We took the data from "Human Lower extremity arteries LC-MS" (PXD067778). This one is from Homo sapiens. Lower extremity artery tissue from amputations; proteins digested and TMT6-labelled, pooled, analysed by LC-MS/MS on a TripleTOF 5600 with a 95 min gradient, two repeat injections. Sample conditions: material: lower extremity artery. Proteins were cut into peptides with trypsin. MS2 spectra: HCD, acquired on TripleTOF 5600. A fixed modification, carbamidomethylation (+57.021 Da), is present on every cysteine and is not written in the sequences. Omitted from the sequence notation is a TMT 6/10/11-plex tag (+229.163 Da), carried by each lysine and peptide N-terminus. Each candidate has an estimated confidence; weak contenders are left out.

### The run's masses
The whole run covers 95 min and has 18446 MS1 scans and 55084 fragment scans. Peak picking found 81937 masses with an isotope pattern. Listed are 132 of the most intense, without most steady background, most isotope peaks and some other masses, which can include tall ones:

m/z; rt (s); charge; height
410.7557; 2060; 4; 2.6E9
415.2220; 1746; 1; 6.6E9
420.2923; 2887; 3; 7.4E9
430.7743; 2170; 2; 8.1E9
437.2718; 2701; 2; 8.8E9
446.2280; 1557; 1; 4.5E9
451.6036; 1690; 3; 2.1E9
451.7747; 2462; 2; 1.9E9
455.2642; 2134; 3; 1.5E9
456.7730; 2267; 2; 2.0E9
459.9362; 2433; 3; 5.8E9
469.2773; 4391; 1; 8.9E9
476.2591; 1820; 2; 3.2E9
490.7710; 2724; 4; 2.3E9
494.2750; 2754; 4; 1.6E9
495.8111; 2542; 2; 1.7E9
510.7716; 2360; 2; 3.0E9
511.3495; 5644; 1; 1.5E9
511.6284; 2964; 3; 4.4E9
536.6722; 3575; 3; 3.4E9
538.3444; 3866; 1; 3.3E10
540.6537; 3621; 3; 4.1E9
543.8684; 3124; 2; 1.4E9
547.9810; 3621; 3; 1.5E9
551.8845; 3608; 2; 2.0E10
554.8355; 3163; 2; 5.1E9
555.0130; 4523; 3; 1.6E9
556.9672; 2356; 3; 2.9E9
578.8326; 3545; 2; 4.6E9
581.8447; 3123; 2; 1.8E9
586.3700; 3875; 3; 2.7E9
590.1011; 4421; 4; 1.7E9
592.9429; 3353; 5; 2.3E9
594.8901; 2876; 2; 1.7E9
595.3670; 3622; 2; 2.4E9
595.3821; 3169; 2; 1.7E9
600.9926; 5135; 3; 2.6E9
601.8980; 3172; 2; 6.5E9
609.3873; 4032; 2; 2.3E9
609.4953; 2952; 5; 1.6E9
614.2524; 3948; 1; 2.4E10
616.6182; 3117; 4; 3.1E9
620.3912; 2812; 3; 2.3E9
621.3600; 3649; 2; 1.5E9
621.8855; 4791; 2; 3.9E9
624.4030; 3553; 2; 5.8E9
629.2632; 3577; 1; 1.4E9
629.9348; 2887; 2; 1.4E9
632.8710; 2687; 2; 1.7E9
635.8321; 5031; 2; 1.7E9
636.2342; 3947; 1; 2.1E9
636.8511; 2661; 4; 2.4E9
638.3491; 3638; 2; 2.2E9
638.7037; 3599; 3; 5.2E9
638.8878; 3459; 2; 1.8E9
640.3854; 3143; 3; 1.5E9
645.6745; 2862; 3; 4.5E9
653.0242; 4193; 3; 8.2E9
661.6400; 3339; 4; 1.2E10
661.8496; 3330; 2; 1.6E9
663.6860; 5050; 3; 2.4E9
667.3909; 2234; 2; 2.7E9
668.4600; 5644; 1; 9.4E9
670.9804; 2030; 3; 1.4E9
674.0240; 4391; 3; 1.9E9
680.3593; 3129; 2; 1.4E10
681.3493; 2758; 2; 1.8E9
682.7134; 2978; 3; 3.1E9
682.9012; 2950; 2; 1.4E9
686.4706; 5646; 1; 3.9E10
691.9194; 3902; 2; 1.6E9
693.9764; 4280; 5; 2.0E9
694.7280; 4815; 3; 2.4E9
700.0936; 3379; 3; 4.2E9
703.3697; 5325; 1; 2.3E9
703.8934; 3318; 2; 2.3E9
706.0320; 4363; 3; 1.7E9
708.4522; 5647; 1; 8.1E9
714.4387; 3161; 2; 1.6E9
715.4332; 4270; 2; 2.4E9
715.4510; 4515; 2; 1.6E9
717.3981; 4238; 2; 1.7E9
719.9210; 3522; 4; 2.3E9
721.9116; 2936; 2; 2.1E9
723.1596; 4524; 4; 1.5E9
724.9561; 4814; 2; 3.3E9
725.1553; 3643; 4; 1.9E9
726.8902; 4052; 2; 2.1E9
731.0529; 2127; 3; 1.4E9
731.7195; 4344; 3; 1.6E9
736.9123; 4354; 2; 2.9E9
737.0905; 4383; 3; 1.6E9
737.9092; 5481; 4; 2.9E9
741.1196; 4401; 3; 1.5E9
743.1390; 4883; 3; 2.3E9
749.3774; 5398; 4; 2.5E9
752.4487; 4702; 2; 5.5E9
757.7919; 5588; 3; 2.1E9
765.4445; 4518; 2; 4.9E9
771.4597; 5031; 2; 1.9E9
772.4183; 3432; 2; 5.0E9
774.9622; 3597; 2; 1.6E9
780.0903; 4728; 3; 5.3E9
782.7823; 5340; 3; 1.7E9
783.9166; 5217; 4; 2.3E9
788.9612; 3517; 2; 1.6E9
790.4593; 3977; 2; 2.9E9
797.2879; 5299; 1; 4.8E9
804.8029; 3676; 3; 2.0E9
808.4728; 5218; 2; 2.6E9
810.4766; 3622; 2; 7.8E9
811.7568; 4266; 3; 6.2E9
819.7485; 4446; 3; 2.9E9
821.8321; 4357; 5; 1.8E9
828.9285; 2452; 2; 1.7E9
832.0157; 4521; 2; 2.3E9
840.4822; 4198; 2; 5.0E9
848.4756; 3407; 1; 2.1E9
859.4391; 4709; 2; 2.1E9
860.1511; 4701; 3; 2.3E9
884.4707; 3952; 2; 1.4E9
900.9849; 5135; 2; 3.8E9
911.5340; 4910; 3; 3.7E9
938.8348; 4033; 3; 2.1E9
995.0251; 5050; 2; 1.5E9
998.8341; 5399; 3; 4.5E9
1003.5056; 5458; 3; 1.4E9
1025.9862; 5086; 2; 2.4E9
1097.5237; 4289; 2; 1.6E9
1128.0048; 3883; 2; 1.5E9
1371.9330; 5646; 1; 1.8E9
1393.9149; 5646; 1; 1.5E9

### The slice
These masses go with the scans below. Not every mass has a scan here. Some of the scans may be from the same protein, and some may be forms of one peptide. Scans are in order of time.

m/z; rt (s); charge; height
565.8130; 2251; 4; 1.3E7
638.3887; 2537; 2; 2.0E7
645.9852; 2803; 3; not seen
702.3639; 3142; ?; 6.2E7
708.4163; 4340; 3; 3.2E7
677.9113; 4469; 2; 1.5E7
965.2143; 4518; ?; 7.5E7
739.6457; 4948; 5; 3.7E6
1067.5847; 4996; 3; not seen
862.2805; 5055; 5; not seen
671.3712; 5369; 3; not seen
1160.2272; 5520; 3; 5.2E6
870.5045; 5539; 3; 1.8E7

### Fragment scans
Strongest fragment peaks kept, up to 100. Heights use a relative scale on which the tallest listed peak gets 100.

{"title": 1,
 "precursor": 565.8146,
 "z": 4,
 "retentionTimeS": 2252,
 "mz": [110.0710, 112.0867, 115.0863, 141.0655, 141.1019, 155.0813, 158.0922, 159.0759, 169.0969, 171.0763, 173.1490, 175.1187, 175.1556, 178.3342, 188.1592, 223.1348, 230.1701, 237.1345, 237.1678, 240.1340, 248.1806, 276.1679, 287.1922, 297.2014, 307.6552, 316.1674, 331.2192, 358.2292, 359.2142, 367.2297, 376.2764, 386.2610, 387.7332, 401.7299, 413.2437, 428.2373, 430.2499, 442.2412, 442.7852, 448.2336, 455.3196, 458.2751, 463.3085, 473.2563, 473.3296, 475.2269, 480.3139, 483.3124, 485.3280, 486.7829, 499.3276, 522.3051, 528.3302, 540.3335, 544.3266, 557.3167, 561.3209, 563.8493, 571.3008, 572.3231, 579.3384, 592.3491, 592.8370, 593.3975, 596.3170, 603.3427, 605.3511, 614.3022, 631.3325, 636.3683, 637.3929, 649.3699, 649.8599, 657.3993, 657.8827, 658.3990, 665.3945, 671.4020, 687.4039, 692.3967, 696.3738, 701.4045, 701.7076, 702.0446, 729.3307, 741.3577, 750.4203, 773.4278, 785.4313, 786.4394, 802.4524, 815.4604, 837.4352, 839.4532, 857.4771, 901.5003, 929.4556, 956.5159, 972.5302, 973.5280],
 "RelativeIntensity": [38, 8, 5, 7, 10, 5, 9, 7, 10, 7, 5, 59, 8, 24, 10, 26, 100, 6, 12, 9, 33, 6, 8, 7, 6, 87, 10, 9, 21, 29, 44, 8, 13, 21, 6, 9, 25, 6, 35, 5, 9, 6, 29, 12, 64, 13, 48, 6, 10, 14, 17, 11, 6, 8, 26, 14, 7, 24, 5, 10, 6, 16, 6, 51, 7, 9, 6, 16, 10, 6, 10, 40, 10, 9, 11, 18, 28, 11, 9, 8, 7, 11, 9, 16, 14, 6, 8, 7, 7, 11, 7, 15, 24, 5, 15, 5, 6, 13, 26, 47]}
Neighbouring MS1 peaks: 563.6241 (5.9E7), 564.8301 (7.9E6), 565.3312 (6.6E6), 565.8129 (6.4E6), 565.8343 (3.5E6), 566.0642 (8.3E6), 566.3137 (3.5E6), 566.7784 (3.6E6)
Putative IDs: {"EAPKIETSSLDGENRR": "confident"}
Peak identities:
175.12: y1
331.22: y2
223.13: y3 2+
631.33: y5
316.17: y5 2+
359.21: b1
430.25: b2
442.79: b4 2+
499.33: b5 2+
563.85: b6 2+
657.88: b8 2+
701.40: b9 2+
815.46: b11 2+
158.09: y1-NH3
428.24: y3-NH3
614.30: y5-NH3
307.66: y5-NH3 2+
729.33: y6-NH3
929.46: y8-NH3
649.37: b8-NH3 2+
692.40: b9-H2O 2+
956.52: b14-H2O 2+
112.09: R-NH3 immonium
230.17: whole tag

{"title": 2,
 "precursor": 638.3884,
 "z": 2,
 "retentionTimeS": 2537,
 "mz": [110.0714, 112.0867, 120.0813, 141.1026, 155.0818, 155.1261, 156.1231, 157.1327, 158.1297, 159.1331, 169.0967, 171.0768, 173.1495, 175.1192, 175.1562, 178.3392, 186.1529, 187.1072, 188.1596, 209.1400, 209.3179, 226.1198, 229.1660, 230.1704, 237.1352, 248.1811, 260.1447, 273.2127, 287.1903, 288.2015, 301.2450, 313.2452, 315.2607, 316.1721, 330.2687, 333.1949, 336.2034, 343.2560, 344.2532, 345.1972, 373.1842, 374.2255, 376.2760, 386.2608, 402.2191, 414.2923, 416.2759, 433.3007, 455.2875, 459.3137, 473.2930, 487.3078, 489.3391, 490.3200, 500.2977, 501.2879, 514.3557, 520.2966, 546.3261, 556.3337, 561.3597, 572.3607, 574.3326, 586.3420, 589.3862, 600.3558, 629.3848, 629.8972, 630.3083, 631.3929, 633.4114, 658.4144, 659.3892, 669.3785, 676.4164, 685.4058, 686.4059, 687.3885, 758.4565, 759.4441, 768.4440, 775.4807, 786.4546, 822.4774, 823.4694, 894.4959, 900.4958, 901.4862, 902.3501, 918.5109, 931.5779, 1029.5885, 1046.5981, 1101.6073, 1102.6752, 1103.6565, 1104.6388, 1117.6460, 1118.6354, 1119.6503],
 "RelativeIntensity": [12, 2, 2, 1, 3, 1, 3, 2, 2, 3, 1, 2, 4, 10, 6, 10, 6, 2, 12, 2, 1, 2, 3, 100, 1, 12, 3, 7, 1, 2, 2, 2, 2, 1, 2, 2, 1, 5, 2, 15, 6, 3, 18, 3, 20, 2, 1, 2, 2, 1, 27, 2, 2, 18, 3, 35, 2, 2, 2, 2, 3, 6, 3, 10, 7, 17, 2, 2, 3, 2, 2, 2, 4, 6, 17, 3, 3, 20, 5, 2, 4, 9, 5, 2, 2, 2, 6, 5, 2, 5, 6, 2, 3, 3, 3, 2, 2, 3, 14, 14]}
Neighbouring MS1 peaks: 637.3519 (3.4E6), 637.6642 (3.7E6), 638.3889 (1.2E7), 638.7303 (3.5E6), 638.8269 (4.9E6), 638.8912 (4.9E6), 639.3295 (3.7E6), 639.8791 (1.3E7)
Putative IDs: {"DGVVSVNK": "confident"}
Peak identities:
376.28: y1
490.32: y2
589.39: y3
676.42: y4
775.48: y5
931.58: y7
345.20: b1
402.22: b2
501.29: b3
600.36: b4
687.39: b5
786.45: b6
900.50: b7
572.36: y3-NH3
658.41: y4-H2O
659.39: y4-NH3
758.46: y5-NH3
669.38: b5-H2O
768.44: b6-H2O
374.23: a2
473.29: a3
629.38: precursor-H2O 2+
169.10: internal-VS-H2O
187.11: internal-VS
230.17: whole tag

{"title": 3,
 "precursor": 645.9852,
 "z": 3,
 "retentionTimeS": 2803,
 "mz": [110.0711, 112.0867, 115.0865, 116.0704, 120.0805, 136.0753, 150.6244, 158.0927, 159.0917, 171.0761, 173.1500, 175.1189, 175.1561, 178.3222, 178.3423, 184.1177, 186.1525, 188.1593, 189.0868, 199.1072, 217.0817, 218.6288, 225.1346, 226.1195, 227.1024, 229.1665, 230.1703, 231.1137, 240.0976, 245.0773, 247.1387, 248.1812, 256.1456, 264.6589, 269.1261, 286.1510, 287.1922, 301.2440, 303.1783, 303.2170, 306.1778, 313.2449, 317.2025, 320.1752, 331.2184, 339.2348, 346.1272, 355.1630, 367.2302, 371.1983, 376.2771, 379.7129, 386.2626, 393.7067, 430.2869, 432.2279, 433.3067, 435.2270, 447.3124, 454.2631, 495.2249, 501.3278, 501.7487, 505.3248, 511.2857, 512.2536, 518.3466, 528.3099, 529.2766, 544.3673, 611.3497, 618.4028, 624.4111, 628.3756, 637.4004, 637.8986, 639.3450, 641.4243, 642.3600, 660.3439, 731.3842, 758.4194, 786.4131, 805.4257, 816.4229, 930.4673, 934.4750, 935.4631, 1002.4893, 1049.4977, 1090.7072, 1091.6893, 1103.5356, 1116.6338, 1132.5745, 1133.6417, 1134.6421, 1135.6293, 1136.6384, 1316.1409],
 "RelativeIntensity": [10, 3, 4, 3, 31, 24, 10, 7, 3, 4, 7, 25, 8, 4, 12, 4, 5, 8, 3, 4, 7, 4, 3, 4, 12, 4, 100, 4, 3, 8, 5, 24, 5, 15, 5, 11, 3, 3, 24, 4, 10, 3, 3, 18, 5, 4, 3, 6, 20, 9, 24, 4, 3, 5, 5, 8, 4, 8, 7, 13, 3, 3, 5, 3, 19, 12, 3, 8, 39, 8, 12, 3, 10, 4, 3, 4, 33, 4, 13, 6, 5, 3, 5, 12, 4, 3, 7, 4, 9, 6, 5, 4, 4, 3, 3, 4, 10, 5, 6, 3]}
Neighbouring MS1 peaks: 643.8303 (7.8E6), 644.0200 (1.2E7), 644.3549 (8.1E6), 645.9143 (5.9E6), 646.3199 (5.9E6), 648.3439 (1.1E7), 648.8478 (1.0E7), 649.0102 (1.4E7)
Putative IDs: {"HSGQFTDEYLPEQR": "confident"}
Peak identities:
175.12: y1
303.18: y2
432.23: y3
529.28: y4
642.36: y5
805.43: y6
934.48: y7
1049.50: y8
367.23: b1
184.12: b1 2+
454.26: b2
511.29: b3
256.15: b3 2+
639.35: b4
320.18: b4 2+
786.41: b5
393.71: b5 2+
1002.49: b7
501.75: b7 2+
158.09: y1-NH3
286.15: y2-NH3
512.25: y4-NH3
218.63: b2-H2O 2+
247.14: b3-H2O 2+
435.23: b6-H2O 2+
339.23: a1
611.35: a4
758.42: a5
189.09: internal-TD-CO
199.11: internal-PE-CO
217.08: internal-TD
227.10: internal-PE
245.08: internal-DE
346.13: internal-TDE
355.16: internal-PEQ
110.07: H immonium
112.09: R-NH3 immonium
120.08: F immonium
136.08: Y immonium
230.17: whole tag

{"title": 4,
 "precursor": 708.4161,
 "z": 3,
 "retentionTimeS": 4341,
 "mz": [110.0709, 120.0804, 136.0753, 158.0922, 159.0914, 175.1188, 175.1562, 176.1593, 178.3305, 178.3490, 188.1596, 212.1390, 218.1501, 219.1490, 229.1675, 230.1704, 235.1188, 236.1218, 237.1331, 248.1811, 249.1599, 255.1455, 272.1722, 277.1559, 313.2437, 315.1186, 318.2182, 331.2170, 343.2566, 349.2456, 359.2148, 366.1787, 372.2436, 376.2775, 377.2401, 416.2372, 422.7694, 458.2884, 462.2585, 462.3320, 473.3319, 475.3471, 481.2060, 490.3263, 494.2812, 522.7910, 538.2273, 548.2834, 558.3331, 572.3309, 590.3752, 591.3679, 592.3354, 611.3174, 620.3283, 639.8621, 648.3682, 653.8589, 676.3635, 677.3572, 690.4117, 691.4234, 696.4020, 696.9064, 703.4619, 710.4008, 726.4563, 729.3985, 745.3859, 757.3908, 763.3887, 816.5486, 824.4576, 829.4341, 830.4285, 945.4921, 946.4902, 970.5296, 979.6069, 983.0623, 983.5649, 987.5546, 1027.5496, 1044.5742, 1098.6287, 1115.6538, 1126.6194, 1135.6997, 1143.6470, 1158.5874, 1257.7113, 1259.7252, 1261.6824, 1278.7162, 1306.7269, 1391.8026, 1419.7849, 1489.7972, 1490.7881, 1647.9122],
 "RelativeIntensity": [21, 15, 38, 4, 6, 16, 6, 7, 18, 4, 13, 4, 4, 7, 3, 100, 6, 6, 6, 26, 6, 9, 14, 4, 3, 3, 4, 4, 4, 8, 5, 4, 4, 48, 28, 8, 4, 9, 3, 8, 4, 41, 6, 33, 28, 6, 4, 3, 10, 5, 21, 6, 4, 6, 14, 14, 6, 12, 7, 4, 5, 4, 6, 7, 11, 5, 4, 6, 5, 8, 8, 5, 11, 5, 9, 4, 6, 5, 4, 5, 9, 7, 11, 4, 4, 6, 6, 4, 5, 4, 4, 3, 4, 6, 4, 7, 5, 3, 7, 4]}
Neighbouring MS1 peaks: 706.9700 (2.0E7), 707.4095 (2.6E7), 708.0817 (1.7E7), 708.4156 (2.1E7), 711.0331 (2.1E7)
Putative IDs: no reliable match

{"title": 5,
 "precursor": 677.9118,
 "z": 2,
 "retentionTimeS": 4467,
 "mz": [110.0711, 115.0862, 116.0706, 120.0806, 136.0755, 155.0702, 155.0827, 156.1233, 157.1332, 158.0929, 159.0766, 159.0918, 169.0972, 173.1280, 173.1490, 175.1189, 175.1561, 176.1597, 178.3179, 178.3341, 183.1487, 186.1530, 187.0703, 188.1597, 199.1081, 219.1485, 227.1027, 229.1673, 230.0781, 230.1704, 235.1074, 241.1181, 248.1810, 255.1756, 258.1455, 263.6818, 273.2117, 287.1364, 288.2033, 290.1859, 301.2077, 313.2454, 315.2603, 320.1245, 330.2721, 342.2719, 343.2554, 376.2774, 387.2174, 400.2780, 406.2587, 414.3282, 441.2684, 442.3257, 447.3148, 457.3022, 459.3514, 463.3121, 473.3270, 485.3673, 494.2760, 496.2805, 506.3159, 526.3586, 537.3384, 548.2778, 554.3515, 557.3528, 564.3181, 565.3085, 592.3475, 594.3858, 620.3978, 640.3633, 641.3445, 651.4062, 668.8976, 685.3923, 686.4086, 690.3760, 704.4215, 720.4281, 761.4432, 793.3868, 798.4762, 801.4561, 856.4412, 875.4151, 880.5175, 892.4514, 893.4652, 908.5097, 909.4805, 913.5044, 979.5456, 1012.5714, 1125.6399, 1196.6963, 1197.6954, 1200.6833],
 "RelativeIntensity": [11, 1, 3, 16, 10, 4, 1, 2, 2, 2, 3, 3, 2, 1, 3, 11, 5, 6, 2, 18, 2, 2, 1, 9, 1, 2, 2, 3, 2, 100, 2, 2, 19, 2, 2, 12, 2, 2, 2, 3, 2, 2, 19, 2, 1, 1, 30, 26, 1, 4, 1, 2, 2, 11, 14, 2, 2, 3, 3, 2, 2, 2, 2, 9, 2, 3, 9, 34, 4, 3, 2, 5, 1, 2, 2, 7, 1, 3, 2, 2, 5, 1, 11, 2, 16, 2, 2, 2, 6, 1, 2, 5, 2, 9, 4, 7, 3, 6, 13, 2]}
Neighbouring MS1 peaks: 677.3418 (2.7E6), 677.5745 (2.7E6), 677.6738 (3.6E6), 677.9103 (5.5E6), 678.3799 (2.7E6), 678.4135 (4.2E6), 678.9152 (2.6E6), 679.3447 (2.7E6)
Putative IDs: {"LVDFGFAK": "confident"}
Peak identities:
376.28: y1
447.31: y2
594.39: y3
651.41: y4
798.48: y5
913.50: y6
1012.57: y7
343.26: b1
442.33: b2
557.35: b3
704.42: b4
761.44: b5
908.51: b6
979.55: b7
686.41: b4-H2O
315.26: a1
414.33: a2
880.52: a6
320.12: internal-DFG
120.08: F immonium
230.17: whole tag

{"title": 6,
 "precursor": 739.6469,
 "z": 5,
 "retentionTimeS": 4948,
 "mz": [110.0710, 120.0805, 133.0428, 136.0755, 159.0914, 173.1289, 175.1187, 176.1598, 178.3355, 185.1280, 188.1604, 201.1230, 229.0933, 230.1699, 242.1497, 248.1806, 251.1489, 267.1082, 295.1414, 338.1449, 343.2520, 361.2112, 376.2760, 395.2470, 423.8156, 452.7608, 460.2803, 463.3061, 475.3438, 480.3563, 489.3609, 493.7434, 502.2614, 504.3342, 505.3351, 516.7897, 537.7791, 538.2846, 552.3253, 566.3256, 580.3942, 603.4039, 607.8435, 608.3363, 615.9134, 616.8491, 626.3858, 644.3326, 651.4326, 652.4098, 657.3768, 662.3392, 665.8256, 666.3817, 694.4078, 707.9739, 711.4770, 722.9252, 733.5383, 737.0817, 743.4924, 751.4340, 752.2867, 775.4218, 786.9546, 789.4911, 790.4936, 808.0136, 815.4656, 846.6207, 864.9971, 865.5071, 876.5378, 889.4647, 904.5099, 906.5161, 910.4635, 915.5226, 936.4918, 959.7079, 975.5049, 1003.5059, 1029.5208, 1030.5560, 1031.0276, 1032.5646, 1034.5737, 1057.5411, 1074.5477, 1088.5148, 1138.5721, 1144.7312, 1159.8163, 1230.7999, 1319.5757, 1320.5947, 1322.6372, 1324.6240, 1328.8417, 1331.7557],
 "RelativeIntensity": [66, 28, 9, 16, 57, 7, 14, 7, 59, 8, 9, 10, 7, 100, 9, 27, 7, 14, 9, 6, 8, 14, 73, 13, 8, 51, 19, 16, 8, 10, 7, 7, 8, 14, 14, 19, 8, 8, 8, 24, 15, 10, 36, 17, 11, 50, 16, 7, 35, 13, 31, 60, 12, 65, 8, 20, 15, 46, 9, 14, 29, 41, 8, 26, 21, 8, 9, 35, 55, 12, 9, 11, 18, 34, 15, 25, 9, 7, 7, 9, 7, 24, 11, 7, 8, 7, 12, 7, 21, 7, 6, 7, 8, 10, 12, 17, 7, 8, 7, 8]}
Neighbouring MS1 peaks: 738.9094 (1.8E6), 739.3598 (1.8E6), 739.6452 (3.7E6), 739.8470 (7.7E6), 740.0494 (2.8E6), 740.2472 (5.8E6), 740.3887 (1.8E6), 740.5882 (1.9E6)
Putative IDs: {"SKDDQVTVIGAGVTLHEALAAAELLKK": "confident"}
Peak identities:
376.28: y1
733.54: y2
846.62: y3
423.82: y3 2+
959.71: y4
480.36: y4 2+
580.39: y6 2+
615.91: y7 2+
651.43: y8 2+
707.97: y9 2+
743.49: y10 2+
808.01: y11 2+
876.54: y12 2+
789.49: b3
395.25: b3 2+
904.51: b4
452.76: b4 2+
1032.56: b5
516.79: b5 2+
566.33: b6 2+
616.85: b7 2+
1331.76: b8
666.38: b8 2+
722.93: b9 2+
751.43: b10 2+
786.95: b11 2+
815.47: b12 2+
865.00: b13 2+
915.52: b14 2+
737.08: b17 3+
607.84: b7-H2O 2+
608.34: b7-NH3 2+
657.38: b8-H2O 2+
906.52: b14-H2O 2+
173.13: internal-VT-CO
185.13: internal-AL
201.12: internal-VT
242.15: internal-IGA
251.15: internal-LH
267.11: internal-HE
338.14: internal-HEA
110.07: H immonium
230.17: whole tag

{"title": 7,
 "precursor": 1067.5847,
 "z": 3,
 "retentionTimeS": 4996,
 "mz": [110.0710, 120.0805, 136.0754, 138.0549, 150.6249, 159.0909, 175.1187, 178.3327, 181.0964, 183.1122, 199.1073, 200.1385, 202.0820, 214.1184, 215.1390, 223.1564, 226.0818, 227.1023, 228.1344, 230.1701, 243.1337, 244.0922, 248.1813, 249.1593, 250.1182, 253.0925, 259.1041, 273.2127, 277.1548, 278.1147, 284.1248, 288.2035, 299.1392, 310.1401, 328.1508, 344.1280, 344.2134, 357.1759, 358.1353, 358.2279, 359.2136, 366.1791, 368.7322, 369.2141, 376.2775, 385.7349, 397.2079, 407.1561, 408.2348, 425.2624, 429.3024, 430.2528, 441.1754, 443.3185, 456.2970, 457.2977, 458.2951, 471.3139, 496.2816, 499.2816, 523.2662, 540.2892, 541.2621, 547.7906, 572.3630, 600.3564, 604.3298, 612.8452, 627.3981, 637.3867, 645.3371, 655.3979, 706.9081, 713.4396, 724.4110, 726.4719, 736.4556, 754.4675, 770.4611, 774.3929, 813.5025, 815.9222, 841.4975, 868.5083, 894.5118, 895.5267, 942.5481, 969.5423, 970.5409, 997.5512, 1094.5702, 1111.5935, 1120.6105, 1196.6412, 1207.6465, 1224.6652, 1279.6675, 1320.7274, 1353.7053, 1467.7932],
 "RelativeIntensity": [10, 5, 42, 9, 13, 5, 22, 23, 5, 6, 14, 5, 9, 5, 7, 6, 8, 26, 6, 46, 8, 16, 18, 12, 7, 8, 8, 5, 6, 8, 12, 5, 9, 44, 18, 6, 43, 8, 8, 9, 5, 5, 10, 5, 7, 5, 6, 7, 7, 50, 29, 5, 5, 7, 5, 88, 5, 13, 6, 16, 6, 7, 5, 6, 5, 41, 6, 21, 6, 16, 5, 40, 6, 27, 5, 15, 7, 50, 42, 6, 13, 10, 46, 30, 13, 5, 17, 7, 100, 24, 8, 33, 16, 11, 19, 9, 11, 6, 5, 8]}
Putative IDs: {"AGLELGAEPETIVNSGLISPEGLAIDHIR": "confident"}
Peak identities:
175.12: y1
288.20: y2
425.26: y3
540.29: y4
724.41: y6
894.51: y8
1120.61: y10
1207.65: y11
604.33: y11 2+
1320.73: y12
358.23: b2
471.31: b3
600.36: b4
713.44: b5
770.46: b6
841.50: b7
970.54: b8
1196.64: b10
408.23: y3-NH3
523.27: y4-NH3
1279.67: b11-H2O
273.21: a1
443.32: a3
572.36: a4
813.50: a7
942.55: a8
259.10: internal-NSG
284.12: internal-PEG
310.14: internal-PET-H2O
328.15: internal-PET
366.18: internal-IDH
397.21: internal-PEGL
110.07: H immonium
230.17: whole tag

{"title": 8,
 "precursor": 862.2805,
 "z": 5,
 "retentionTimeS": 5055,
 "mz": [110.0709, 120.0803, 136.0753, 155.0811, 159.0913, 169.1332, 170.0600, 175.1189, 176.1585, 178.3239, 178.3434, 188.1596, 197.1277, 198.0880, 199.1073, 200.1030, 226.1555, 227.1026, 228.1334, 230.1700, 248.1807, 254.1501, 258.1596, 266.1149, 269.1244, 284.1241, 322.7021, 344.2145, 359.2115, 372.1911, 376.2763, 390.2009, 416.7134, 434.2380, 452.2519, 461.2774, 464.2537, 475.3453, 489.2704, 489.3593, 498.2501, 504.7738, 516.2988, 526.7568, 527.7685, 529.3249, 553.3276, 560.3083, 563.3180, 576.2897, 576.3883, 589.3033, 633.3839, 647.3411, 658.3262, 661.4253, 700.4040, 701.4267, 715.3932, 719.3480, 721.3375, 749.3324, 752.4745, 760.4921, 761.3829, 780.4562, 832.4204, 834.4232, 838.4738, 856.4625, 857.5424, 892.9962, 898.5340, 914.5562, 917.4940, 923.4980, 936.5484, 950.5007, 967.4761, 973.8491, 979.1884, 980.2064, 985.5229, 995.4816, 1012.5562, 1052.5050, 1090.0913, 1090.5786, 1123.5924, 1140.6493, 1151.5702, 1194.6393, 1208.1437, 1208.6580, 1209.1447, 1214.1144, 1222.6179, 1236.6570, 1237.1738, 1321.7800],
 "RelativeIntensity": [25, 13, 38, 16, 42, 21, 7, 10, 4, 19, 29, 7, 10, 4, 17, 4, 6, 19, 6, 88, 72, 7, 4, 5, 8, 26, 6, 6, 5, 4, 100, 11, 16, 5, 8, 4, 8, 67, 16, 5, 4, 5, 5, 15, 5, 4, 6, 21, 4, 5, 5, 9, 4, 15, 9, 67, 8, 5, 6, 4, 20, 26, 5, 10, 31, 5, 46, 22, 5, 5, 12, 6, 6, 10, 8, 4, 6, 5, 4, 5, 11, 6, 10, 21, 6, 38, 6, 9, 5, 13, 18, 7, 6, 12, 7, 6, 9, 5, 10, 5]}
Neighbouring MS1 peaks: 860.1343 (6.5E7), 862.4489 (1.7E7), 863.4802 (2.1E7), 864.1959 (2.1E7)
Putative IDs: no reliable match

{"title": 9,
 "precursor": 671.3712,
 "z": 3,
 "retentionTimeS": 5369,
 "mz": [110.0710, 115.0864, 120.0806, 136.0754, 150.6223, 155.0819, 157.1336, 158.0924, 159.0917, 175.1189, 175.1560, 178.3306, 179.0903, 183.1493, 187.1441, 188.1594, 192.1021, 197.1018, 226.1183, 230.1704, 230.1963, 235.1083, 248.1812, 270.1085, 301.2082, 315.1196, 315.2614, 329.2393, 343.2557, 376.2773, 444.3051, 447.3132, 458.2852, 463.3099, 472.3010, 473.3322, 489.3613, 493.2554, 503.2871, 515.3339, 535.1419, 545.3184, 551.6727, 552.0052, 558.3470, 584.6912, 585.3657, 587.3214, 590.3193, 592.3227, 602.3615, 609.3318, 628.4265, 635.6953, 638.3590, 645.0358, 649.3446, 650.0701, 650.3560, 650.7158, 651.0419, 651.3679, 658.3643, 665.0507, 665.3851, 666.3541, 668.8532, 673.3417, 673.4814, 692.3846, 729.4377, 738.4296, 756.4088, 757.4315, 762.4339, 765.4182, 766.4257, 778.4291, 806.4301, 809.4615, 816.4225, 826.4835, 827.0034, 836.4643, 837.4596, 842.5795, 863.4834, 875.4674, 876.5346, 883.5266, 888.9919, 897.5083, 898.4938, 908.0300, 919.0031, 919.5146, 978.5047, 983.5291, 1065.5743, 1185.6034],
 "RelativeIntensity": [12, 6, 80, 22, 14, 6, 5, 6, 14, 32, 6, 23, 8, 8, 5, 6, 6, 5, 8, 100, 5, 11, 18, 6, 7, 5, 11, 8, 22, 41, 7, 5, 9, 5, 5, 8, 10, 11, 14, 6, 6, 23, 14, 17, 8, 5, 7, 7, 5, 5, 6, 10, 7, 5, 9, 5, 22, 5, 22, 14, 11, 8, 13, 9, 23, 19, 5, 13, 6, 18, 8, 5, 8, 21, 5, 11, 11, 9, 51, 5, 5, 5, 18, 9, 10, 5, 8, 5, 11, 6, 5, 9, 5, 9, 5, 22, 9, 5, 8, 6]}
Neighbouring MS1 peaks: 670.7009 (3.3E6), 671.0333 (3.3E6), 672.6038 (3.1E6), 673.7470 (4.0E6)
Putative IDs: {"LSDFNIIDTLGVGGFGR selected as M+2": "confident"}
Peak identities:
175.12: y1
493.26: y5
592.32: y6
649.34: y7
762.43: y8
863.48: y9
978.50: y10
343.26: b1
545.32: b3
692.38: b4
806.43: b5
919.51: b6
158.09: y1-NH3
315.26: a1
778.43: a5
120.08: F immonium
230.17: whole tag

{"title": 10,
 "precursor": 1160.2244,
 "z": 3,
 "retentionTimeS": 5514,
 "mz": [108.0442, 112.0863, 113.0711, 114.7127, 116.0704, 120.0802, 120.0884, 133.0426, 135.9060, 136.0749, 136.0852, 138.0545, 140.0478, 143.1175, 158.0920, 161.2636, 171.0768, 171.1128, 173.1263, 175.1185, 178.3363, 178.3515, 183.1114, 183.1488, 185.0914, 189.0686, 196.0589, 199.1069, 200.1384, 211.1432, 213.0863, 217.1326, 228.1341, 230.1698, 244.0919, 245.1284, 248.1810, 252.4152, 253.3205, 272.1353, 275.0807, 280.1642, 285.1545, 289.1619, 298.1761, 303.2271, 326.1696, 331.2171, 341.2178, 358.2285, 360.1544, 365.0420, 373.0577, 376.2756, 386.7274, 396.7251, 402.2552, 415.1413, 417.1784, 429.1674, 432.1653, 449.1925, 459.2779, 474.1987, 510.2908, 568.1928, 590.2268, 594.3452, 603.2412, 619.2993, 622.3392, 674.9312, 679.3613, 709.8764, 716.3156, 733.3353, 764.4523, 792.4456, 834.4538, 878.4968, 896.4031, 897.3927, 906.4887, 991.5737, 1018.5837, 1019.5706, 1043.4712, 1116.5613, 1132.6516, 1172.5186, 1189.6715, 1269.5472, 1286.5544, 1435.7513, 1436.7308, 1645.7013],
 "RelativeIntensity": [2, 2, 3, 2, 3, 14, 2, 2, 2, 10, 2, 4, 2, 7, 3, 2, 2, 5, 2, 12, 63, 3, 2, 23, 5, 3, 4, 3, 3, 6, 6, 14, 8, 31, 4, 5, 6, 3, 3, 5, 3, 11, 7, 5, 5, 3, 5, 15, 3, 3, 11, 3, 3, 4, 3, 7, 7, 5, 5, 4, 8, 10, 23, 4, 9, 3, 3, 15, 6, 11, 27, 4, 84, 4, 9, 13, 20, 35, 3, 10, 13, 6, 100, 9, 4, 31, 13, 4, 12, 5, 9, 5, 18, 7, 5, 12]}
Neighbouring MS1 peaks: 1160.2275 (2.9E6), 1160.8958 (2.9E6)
Putative IDs: {"TAGYGINILGMDPLSTPFDNEFYNGLCNR": "confident"}
Peak identities:
175.12: y1
289.16: y2
449.19: y3
619.30: y5
733.34: y6
896.40: y7
1043.47: y8
1172.52: y9
1286.55: y10
1645.70: y13
331.22: b1
402.26: b2
459.28: b3
622.34: b4
679.36: b5
792.45: b6
906.49: b7
1019.57: b8
1132.65: b9
1189.67: b10
1435.75: b12
158.09: y1-NH3
272.14: y2-NH3
432.17: y3-NH3
716.32: y6-NH3
303.23: a1
594.35: a4
764.45: a6
878.50: a7
991.57: a8
143.12: internal-GI-CO
171.11: internal-GI
183.15: internal-PL-CO
185.09: internal-DP-CO
189.07: internal-GM
199.11: internal-TP
200.14: internal-IN-CO
211.14: internal-PL
213.09: internal-DP
217.13: internal-PF-CO
228.13: internal-IN
244.09: internal-NE
245.13: internal-PF
275.08: internal-CN
280.16: internal-PLS-H2O
285.15: internal-GIN
298.18: internal-PLS
326.17: internal-DPL
341.22: internal-INI
360.15: internal-PFD
417.18: internal-LGMD
474.20: internal-PFDN
603.24: internal-PFDNE
112.09: R-NH3 immonium
120.08: F immonium
133.04: C(cam) immonium
136.07: Y immonium
230.17: whole tag

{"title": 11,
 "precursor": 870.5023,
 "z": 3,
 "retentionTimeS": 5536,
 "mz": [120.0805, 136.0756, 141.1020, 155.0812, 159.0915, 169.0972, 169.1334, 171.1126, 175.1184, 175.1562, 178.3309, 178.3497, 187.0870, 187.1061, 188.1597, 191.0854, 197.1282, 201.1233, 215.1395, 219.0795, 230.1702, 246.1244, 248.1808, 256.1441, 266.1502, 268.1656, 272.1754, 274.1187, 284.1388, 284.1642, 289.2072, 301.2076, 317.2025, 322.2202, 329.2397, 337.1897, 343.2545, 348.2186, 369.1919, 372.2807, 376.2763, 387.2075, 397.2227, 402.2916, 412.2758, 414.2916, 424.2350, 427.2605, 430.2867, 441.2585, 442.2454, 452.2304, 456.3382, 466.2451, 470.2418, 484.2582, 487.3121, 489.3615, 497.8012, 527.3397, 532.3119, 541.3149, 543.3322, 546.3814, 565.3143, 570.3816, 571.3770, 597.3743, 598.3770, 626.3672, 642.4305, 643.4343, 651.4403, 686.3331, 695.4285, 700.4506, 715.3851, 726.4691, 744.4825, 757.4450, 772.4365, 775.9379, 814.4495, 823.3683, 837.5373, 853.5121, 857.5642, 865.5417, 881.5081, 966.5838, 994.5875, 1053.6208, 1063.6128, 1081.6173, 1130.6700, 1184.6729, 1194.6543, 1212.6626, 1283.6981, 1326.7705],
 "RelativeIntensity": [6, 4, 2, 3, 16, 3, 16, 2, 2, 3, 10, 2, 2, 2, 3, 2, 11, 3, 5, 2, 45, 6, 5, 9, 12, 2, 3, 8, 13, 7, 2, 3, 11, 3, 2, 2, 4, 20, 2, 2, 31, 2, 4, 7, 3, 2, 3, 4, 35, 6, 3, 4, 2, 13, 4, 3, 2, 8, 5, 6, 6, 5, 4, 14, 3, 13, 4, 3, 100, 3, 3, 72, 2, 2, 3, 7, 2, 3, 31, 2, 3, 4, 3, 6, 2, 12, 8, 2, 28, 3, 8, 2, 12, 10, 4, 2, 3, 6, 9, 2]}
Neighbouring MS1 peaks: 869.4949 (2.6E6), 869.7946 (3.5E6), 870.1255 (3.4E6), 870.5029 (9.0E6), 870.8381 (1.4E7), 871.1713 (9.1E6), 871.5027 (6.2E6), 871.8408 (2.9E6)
Putative IDs: {"SLPAPWLSMAPVSWITPGLK": "confident"}
Peak identities:
376.28: y1
489.36: y2
546.38: y3
643.43: y4
322.22: y4 2+
744.48: y5
857.56: y6
1130.67: y8
317.20: b1
430.29: b2
527.34: b3
598.38: b4
695.43: b5
881.51: b6
994.59: b7
1081.62: b8
1212.66: b9
1283.70: b10
726.47: y5-H2O
412.28: b2-H2O
1063.61: b8-H2O
1194.65: b9-H2O
289.21: a1
402.29: a2
570.38: a4
853.51: a6
1184.67: a9
141.10: internal-PA-CO
155.08: internal-PG
169.10: internal-PA
169.13: internal-PV-CO
171.11: internal-GL
187.11: internal-VS
191.09: internal-SM-CO
197.13: internal-PV
201.12: internal-LS
215.14: internal-IT
219.08: internal-SM
246.12: internal-SW-CO
256.14: internal-PW-CO
266.15: internal-PAP
268.17: internal-APV
274.12: internal-SW
284.14: internal-PW
397.22: internal-PWL
452.23: internal-PAPW
470.24: internal-PVSW
484.26: internal-PWLS
565.31: internal-PAPWL
686.33: internal-PWLSMA
159.09: W immonium
230.17: whole tag

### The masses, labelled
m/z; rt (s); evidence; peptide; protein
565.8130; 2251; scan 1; EAPKIETSSLDGENRR; NID2
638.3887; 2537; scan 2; DGVVSVNK; NID2
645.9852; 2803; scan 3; HSGQFTDEYLPEQR; NID2
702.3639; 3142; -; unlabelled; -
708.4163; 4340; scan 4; unlabelled; -
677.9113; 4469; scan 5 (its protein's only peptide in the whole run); LVDFGFAK; PRKG1 (or a close relative) (rests on one peptide)
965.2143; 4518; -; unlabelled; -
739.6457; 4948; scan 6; SKDDQVTVIGAGVTLHEALAAAELLKK; TKT
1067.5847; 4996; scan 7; AGLELGAEPETIVNSGLISPEGLAIDHIR; NID2
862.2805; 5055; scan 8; unlabelled; -
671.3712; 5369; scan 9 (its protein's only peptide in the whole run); LSDFNIIDTLGVGGFGR selected as M+2; PRKG1 (or a close relative) (rests on one peptide)
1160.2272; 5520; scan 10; TAGYGINILGMDPLSTPFDNEFYNGLCNR; C9
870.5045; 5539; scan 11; SLPAPWLSMAPVSWITPGLK; A1BG

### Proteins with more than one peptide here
- Scans 1, 2, 3 and 7: 4 peptides of Nidogen-2 (NID2, Q14112). These scans cover residues 1169-1197, 1251-1266 and 1336-1357 of its 1375 residues.
- Scans 5 and 9: 2 peptides of Isoform Beta of cGMP-dependent protein kinase 1 (PRKG1, Q13976-2). These scans cover residues 372-388 and 515-522 of its 686 residues. Each could also come from a close relative.